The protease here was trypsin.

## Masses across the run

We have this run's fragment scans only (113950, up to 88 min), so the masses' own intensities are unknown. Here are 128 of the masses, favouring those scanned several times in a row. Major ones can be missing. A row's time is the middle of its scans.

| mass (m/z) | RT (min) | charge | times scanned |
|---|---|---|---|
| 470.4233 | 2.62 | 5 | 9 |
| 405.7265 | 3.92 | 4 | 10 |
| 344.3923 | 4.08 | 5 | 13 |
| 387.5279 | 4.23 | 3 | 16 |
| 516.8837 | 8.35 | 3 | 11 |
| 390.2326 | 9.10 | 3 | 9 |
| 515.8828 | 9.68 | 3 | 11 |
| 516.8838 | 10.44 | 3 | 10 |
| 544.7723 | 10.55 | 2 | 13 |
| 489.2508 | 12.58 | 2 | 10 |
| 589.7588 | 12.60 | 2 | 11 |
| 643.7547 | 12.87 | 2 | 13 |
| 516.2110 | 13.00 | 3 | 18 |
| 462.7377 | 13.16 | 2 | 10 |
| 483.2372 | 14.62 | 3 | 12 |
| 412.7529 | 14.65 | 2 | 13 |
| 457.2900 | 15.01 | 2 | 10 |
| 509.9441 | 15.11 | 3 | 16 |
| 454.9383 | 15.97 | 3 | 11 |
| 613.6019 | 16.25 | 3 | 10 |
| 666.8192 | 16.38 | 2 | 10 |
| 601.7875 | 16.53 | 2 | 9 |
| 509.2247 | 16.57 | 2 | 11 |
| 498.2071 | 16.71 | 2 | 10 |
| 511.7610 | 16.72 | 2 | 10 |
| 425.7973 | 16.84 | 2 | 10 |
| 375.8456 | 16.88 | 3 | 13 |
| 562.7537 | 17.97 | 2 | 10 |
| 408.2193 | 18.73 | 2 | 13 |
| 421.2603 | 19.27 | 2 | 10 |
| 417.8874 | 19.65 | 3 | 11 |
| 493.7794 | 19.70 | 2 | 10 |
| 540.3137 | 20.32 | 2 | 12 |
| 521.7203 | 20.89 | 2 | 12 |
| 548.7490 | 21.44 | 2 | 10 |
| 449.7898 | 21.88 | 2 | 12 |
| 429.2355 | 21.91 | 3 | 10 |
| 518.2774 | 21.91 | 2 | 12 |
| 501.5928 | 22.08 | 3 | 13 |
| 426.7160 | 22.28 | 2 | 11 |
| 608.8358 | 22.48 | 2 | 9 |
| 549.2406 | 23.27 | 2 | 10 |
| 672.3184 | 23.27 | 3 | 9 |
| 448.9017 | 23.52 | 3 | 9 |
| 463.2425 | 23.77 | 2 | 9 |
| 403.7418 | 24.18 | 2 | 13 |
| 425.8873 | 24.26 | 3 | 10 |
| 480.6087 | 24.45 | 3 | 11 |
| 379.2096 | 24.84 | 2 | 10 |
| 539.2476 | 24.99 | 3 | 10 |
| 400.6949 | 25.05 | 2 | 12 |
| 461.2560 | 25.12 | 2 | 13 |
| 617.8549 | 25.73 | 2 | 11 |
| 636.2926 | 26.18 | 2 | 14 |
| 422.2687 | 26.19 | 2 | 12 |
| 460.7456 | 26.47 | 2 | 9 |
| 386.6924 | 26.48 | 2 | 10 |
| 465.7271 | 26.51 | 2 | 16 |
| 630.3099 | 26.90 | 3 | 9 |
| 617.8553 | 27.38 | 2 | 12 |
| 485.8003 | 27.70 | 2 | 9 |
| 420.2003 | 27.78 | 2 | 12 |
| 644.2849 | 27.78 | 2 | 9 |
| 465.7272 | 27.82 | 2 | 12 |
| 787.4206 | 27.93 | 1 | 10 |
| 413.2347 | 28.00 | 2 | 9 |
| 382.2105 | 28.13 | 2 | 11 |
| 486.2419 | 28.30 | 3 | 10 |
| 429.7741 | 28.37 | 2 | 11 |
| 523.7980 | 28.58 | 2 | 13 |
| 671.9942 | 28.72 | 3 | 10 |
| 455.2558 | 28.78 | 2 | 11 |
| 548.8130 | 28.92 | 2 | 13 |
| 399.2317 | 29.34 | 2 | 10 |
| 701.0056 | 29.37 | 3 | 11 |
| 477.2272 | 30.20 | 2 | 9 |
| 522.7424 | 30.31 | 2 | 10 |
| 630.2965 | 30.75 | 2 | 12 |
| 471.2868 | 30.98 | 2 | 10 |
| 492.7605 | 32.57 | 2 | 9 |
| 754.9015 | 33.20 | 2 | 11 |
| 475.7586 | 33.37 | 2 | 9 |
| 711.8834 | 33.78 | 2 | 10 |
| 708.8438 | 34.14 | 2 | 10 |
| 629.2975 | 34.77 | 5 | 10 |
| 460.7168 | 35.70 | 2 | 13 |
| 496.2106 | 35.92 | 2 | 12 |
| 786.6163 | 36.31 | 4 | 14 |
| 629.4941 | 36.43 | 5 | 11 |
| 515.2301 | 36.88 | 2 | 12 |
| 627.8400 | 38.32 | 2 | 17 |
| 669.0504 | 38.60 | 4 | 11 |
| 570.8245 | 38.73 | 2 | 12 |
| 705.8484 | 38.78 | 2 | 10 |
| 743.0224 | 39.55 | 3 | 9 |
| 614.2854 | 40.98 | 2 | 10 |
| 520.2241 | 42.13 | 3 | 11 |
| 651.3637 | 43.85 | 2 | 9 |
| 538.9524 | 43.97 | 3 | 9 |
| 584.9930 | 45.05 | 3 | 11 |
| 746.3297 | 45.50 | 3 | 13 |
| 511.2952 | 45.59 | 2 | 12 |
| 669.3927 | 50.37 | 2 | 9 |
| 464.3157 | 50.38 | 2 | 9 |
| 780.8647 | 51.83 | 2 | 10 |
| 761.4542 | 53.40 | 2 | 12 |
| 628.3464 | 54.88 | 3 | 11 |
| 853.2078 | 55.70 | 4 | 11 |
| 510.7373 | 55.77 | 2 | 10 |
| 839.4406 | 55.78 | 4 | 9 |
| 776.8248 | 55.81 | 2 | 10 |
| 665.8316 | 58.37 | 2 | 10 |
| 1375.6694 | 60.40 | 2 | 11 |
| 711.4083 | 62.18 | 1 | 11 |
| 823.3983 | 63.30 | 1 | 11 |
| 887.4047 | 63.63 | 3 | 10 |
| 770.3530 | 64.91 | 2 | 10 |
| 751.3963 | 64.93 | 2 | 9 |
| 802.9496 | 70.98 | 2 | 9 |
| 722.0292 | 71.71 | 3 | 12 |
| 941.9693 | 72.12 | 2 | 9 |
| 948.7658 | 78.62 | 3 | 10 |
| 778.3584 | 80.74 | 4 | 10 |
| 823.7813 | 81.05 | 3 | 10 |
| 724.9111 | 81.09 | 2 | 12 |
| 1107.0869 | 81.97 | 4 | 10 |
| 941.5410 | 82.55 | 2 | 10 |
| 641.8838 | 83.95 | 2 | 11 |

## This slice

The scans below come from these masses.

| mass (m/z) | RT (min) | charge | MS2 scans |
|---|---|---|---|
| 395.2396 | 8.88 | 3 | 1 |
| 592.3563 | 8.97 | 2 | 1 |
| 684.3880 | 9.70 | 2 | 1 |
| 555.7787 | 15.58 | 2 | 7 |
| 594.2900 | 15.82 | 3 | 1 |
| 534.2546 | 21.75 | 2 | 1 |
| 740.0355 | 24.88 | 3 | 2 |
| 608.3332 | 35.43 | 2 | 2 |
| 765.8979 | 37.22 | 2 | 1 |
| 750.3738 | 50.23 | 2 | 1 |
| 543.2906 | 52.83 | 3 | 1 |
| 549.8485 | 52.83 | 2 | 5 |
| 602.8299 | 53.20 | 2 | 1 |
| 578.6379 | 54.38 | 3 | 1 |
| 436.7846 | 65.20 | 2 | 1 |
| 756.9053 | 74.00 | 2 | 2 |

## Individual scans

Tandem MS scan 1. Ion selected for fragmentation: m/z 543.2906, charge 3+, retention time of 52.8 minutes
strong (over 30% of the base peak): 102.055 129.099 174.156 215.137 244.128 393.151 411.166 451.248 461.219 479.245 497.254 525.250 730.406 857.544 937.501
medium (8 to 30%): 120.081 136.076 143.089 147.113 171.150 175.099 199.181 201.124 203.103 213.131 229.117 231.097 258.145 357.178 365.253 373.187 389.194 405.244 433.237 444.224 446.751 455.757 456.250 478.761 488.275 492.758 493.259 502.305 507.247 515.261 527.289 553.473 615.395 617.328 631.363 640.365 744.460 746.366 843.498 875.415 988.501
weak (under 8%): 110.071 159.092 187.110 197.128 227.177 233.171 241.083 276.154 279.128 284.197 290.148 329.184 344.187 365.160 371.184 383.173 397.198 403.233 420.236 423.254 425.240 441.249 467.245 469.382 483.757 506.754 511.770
Peaks accounted for: 147.113 y1 +K, 488.275 y4 +NVQ, 617.328 y5 +E, 746.366 y6 +E, 875.415 y7 +E, 988.501 y8 +L, 357.178 b3 +NEL, 456.250 b4 +V, 527.289 b5 +A, 640.365 b6 +L, 258.145 y2-NH3, 329.184 a3, 102.055 Imm-E
Ranked matches: {"NELVALLEEENVQK": 0.90}

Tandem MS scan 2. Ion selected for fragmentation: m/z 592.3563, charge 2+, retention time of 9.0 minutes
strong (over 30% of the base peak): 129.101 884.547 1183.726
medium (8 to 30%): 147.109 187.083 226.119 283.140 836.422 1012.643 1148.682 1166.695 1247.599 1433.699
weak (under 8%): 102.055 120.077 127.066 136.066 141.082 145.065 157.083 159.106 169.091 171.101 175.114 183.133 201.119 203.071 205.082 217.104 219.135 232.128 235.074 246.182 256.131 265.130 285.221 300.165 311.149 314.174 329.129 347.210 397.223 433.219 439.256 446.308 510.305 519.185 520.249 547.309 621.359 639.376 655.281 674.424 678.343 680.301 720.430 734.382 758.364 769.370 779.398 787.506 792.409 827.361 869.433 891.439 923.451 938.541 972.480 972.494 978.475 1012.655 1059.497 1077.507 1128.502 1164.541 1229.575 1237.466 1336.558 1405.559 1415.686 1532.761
Peaks accounted for: 246.182 y2 +VK, 787.506 y7, 884.547 y8 +P, 1012.643 y9 +K, 300.165 b3 +GNK, 397.223 b4 +P, 510.305 b5 +I, 938.541 b9, 129.101 y1-H2O, 283.140 b3-NH3, 439.256 internal PIVE, 639.376 internal PIVEVT, 102.055 Imm-E
Ranked matches: {"GNKPIVEVTVK": 0.99}

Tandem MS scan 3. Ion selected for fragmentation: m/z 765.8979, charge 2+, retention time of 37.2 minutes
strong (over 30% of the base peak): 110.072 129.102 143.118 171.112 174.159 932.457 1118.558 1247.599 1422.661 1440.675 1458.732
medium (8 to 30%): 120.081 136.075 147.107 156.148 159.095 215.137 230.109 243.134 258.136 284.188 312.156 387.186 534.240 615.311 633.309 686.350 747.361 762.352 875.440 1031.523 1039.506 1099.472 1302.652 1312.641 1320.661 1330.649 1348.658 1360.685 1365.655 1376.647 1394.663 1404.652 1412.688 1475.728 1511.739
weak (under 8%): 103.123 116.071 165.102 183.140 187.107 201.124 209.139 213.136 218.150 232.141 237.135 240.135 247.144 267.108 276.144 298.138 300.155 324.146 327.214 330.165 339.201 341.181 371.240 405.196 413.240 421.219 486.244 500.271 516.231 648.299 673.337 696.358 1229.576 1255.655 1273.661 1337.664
Peaks accounted for: 405.196 y3 +EEK, 534.240 y4 +E, 633.309 y5 +V, 762.352 y6 +E, 875.440 y7 +I, 932.457 y8 +G, 1031.523 y9 +V, 1118.558 y10 +S, 1247.599 y11 +E, 1360.685 y12 +L, 171.112 b2 +AV, 413.240 b4 +LE, 500.271 b5 +S, 129.102 y1-H2O, 387.186 y3-H2O, 516.231 y4-H2O, 143.118 a2, 300.155 internal GIE, 312.156 internal LES-H2O, 330.165 internal LES
Ranked matches: {"AVLESVGIEVEEEK": 0.99}

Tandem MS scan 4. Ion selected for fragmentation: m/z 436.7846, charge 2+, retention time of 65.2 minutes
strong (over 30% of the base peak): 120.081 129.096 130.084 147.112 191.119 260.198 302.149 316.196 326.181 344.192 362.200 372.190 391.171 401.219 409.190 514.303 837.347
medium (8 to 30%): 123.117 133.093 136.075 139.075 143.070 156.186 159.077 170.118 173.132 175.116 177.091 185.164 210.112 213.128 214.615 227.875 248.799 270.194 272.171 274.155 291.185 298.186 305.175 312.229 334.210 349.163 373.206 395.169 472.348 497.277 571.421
Peaks accounted for: 147.112 y1 +K, 260.198 y2 +L, 472.348 y4 +LV, 571.421 y5 +V, 302.149 b2 +[+26.0157]-FQ, 401.219 b3 +V, 514.303 b4 +L, 130.084 y1-NH3, 497.277 b4-NH3, 274.155 a2, 312.229 internal VLV, 120.081 Imm-F
Ranked matches: {"[+26.0157]-FQVLVLK": 0.90}

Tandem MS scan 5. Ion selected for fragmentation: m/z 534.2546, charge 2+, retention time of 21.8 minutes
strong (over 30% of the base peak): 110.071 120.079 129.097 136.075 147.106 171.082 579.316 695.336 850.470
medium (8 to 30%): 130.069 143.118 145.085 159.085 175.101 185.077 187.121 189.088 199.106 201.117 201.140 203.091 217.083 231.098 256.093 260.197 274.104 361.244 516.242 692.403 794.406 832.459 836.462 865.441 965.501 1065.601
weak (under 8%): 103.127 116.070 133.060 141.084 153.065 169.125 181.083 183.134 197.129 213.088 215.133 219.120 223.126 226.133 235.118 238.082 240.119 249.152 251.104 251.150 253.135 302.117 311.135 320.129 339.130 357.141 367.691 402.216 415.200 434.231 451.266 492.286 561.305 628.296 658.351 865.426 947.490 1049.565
Peaks accounted for: 451.266 y3 +LYR, 695.336 y5 +DE, 794.406 y6 +V, 865.441 y7 +A, 274.104 b3 +DSA, 256.093 b3-H2O, 136.075 Imm-Y
Ranked matches: {"DSAVDELYR": 0.65, "other": 0.35}

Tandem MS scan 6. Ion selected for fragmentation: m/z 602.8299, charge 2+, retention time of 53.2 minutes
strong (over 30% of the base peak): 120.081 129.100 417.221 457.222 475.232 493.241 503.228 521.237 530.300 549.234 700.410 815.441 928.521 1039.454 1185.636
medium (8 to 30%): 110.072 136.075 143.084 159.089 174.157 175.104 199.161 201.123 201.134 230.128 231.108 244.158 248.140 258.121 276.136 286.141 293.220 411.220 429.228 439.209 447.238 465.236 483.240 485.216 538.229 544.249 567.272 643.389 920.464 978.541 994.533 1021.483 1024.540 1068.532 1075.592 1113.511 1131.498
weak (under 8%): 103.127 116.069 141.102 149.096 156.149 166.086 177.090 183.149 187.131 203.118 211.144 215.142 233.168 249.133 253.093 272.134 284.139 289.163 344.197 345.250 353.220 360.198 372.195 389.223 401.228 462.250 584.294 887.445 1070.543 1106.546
Peaks accounted for: 289.163 y2 +NR, 360.198 y3 +A, 417.221 y4 +G, 530.300 y5 +L, 643.389 y6 +L, 700.410 y7 +G, 815.441 y8 +D, 928.521 y9 +L, 1075.592 y10 +F, 276.136 b2 +QF, 389.223 b3 +L, 272.134 y2-NH3, 258.121 b2-H2O, 372.195 b3-NH3, 544.249 b5-NH3, 248.140 a2, 286.141 internal LDG, 120.081 Imm-F
Ranked matches: {"QFLDGLLGANR isolated at M+1": 0.99}

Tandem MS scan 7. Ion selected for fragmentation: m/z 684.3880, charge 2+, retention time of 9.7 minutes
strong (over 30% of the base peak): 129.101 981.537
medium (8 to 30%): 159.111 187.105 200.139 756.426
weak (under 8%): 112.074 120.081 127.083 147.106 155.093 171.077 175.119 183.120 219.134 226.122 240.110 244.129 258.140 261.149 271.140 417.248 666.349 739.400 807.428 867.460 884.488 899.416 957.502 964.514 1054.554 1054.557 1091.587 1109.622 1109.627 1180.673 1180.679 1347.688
Peaks accounted for: 175.119 y1 +R, 417.248 y3 +LE, 756.426 y6 +PIE, 884.488 y7 +Q, 981.537 y8 +P, 1109.627 y9 +K, 1180.673 y10 +A, 187.105 b2 +SV, 258.140 b3 +A, 739.400 y6-NH3, 867.460 y7-NH3, 964.514 y8-NH3, 159.111 a2, 200.139 internal AK
Ranked matches: {"SVAKPQPIELER isolated at M+1": 0.99}

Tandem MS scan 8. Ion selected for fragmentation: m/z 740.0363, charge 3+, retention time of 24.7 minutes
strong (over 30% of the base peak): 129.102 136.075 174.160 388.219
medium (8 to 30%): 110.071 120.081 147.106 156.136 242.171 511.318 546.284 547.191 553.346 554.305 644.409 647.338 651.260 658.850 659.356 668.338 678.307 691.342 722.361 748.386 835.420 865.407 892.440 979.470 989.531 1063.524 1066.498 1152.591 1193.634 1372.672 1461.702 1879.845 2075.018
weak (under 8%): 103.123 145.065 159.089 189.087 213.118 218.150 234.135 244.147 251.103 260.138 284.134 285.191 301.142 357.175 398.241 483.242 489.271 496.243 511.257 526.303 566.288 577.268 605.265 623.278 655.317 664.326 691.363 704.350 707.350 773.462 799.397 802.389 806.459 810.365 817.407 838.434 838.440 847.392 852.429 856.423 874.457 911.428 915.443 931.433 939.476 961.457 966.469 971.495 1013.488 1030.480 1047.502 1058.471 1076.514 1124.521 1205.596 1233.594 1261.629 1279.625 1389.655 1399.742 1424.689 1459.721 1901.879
Peaks accounted for: 388.219 y4, 489.271 y5 +T, 546.284 y6 +G, 647.338 y7 +T, 748.386 y8 +T, 835.420 y9 +S, 892.440 y10 +G, 979.470 y11 +S, 1066.498 y12 +S, 644.409 b6, 773.462 b7 +E, 989.531 b9 +TD, 1152.591 b10 +Y, 865.407 b17++, 129.102 y1-H2O, 817.407 y9-H2O, 961.457 y11-H2O, 655.317 b12-NH3++, 856.423 b17-H2O++, 357.175 internal TGTP, 120.081 Imm-F, 136.075 Imm-Y
Ranked matches: {"KFGIVVETDYSSGSTTGTPGSK": 0.99}

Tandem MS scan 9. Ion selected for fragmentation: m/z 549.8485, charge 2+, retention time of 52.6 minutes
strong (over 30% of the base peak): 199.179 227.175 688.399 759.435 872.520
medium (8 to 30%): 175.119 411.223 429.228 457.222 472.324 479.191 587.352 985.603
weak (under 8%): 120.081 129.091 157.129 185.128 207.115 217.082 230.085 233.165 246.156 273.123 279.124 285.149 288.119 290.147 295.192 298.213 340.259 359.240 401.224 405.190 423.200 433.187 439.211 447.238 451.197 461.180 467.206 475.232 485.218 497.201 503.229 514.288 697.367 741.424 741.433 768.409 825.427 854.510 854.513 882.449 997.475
Peaks accounted for: 175.119 y1 +R, 246.156 y2 +A, 359.240 y3 +L, 472.324 y4 +L, 587.352 y5 +D, 688.399 y6 +T, 759.435 y7 +A, 872.520 y8 +I, 985.603 y9 +L, 227.175 b2 +IL, 340.259 b3 +I, 741.424 y7-H2O, 854.510 y8-H2O, 199.179 a2, 185.128 internal IA, 217.082 internal TD, 288.119 internal ATD, 298.213 internal LIA
Ranked matches: {"ILIATDLLAR": 0.99}

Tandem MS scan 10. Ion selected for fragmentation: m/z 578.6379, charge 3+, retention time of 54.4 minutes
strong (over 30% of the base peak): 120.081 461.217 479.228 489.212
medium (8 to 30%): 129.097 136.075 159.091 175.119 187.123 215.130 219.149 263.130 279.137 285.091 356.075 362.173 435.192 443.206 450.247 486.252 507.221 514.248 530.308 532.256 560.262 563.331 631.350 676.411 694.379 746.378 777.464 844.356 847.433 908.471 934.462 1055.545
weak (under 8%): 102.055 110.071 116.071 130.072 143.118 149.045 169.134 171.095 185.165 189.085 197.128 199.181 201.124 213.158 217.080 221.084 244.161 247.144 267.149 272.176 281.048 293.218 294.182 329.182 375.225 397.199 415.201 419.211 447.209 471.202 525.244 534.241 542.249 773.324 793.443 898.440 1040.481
Peaks accounted for: 175.119 y1 +R, 450.247 y3 +FQ, 563.331 y4 +L, 676.411 y5 +L, 777.464 y6 +T, 773.324 b8, 844.356 b9 +A, 479.228 b10++ +L, 1040.481 b11-H2O, 110.071 Imm-H, 120.081 Imm-F, 136.075 Imm-Y
Ranked matches: {"AGAHTDYGALTLLFQR": 0.90}
Probably co-isolated: LGWLTNLSTDTGANLR [z=3] - 530.308 y5, 631.350 y6, 746.378 y7, 847.433 y8, 934.462 y9

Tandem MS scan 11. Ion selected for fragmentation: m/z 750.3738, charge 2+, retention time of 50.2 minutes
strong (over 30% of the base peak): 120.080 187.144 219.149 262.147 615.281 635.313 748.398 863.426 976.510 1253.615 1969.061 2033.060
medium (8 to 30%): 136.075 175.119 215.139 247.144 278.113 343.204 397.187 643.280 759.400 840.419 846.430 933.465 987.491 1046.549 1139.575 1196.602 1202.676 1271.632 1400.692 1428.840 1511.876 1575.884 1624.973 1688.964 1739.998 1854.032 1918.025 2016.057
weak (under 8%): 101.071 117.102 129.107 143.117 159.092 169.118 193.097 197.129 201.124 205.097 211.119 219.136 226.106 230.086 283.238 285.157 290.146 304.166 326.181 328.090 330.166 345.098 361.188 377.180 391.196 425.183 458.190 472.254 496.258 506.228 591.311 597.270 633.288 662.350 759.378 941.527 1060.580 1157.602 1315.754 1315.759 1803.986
Peaks accounted for: 175.119 y1 +R, 343.204 y3 +PA, 472.254 y4 +E, 635.313 y5 +Y, 748.398 y6 +I, 863.426 y7 +D, 976.510 y8 +L, 1139.575 y9 +Y, 1196.602 y10 +G, 1253.615 y11 +G, 1400.692 y12 +F, 247.144 b2 +VF, 304.166 b3 +G, 361.188 b4 +G, 326.181 y3-NH3, 219.149 a2, 278.113 internal GGY, 391.196 internal GGYL, 425.183 internal FGGY, 120.080 Imm-F, 136.075 Imm-Y
Ranked matches: {"VFGGYLDIYEPAR": 0.90}

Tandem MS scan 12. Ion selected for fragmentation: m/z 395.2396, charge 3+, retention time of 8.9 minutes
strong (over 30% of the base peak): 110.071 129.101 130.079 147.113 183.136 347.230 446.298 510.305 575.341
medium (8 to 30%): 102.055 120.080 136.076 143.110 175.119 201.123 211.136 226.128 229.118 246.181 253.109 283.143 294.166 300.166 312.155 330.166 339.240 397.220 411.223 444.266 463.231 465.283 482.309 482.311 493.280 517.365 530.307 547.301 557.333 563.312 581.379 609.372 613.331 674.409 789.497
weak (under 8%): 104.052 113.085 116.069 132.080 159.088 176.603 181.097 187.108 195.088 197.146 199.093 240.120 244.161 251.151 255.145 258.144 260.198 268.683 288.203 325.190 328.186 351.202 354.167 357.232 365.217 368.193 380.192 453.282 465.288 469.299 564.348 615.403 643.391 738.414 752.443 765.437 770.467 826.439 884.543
Same neutral mass as scan 2, at another charge and at about the same time. Recurring here: that scan's b3, b4, b5, y2 and y8.
Peaks accounted for: 147.113 y1 +K, 246.181 y2 +V, 347.230 y3 +T, 446.298 y4 +V, 575.341 y5 +E, 674.409 y6 +V, 884.543 y8 +PI, 300.166 b3 +GNK, 397.220 b4 +P, 510.305 b5 +I, 609.372 b6 +V, 738.414 b7 +E, 129.101 y1-H2O, 557.333 y5-H2O, 770.467 y7-NH3, 283.143 b3-NH3, 380.192 b4-NH3, 493.280 b5-NH3, 482.309 a5, 581.379 a6, 312.155 internal EVT-H2O, 328.186 internal VEV, 330.166 internal EVT, 339.240 internal KPI, 453.282 internal NKPI, 102.055 Imm-E
Ranked matches: {"GNKPIVEVTVK": 0.99}

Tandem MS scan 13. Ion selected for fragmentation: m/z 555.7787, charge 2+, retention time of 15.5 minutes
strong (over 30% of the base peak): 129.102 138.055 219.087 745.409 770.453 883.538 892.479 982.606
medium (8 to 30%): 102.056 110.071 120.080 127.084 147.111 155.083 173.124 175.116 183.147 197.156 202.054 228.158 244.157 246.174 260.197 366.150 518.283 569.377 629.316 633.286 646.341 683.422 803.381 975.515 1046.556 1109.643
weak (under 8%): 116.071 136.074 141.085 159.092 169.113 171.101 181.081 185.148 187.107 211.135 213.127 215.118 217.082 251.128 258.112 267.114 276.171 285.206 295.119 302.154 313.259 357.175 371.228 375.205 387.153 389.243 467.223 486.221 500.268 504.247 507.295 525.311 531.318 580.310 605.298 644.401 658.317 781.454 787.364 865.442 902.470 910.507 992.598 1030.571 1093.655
Peaks accounted for: 147.111 y1 +K, 260.197 y2 +L, 389.243 y3 +E, 518.283 y4 +E, 646.341 y5 +Q, 745.409 y6 +V, 892.479 y7 +F, 366.150 b3 +AM[+15.9949]F, 129.102 y1-H2O, 371.228 y3-H2O, 500.268 y4-H2O, 629.316 y5-NH3, 975.515 y8-CH4SO, 155.083 b2-CH4SO, 658.317 b6-CH4SO, 787.364 b7-CH4SO, 357.175 internal VQE, 375.205 internal FVQ, 387.153 internal QEE, 486.221 internal VQEE, 504.247 internal FVQE, 102.056 Imm-E, 120.080 Imm-F
Ranked matches: {"AM[+15.9949]FVQEELK": 0.99}

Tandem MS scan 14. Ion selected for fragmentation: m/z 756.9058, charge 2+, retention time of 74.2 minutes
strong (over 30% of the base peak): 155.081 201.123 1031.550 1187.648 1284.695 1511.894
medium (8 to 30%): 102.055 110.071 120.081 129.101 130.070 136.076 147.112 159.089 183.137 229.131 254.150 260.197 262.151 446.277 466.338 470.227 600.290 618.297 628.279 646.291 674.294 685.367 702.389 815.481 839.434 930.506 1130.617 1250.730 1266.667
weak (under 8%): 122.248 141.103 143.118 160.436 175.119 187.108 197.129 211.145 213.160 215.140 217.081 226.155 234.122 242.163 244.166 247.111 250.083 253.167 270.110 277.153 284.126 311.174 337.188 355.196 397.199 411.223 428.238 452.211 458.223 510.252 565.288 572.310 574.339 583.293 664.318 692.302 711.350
Peaks accounted for: 147.112 y1 +K, 260.197 y2 +L, 446.277 y3 +W, 574.339 y4 +Q, 702.389 y5 +Q, 815.481 y6 +L, 930.506 y7 +D, 1031.550 y8 +T, 1130.617 y9 +V, 1187.648 y10 +G, 1284.695 y11 +P, 129.101 y1-H2O, 685.367 y5-NH3, 1266.667 y11-H2O, 565.288 b6-H2O, 201.123 a2, 155.081 internal PG, 211.145 internal IP, 217.081 internal TD, 254.150 internal PGV, 355.196 internal PGVT, 458.223 internal TDLQ, 470.227 internal PGVTD, 159.089 Imm-W
Ranked matches: {"DIPGVTDLQQWLK": 0.99}

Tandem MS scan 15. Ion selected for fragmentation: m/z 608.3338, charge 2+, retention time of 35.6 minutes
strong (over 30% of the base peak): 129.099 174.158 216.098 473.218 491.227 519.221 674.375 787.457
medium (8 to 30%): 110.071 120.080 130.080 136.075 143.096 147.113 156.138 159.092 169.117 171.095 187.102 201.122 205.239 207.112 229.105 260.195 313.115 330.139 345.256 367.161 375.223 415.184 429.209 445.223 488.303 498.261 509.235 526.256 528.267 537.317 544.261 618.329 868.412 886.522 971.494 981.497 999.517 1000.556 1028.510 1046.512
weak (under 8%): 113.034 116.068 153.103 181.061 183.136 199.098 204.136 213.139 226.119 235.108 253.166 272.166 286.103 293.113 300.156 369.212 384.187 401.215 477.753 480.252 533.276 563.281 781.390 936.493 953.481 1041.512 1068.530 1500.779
Peaks accounted for: 147.113 y1 +K, 260.195 y2 +I, 375.223 y3 +D, 488.303 y4 +I, 674.375 y6 +GE, 787.457 y7 +I, 886.522 y8 +V, 1000.556 y9 +N, 216.098 b2 +TN, 330.139 b3 +N, 429.209 b4 +V, 313.115 b3-NH3, 401.215 a4, 300.156 internal IGE, 415.184 internal GEID
Ranked matches: {"TNNVIGEIDIK": 0.99}

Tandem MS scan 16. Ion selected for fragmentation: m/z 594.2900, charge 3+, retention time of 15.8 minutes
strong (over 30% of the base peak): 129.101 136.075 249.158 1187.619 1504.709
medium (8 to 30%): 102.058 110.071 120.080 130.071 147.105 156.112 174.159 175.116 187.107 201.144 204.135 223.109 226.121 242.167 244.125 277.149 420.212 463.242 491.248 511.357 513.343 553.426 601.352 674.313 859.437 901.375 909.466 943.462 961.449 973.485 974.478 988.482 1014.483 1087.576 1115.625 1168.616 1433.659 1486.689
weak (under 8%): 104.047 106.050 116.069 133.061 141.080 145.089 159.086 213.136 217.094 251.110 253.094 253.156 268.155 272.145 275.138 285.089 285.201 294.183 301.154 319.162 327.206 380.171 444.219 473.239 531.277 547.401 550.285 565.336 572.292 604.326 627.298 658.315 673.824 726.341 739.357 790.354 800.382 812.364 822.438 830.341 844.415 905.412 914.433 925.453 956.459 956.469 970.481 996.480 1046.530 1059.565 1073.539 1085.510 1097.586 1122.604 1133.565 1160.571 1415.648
Peaks accounted for: 204.135 y2 +GK, 319.162 y3 +D, 420.212 y4 +T, 491.248 y5 +A, 604.326 y6 +L, 822.438 y8 +FA, 909.466 y9 +S, 1046.530 y10 +H, 1160.571 y11 +N, 673.824 y13++ +GE, 1433.659 y14 +S, 1504.709 y15 +A, 187.107 y2-NH3, 301.154 y3-H2O, 473.239 y5-H2O, 1415.648 y14-H2O, 1486.689 y15-H2O, 249.158 a2, 110.071 Imm-H, 120.080 Imm-F, 136.075 Imm-Y
Ranked matches: {"YIASGENHSFALATDGK": 0.99}

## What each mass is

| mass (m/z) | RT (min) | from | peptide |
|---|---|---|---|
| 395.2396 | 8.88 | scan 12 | GNKPIVEVTVK |
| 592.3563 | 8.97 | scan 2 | GNKPIVEVTVK |
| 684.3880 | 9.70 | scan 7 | SVAKPQPIELER isolated at M+1 |
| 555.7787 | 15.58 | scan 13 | AM[+15.9949]FVQEELK |
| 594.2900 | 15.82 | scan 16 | YIASGENHSFALATDGK |
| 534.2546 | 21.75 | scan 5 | DSAVDELYR (uncertain) |
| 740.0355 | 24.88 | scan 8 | KFGIVVETDYSSGSTTGTPGSK |
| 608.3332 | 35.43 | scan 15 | TNNVIGEIDIK |
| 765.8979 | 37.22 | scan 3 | AVLESVGIEVEEEK |
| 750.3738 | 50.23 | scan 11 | VFGGYLDIYEPAR |
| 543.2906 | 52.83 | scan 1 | NELVALLEEENVQK |
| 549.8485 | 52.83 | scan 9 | ILIATDLLAR |
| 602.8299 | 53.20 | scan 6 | QFLDGLLGANR isolated at M+1 |
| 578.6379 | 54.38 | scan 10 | AGAHTDYGALTLLFQR |
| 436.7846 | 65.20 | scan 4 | [+26.0157]-FQVLVLK |
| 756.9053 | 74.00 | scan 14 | DIPGVTDLQQWLK |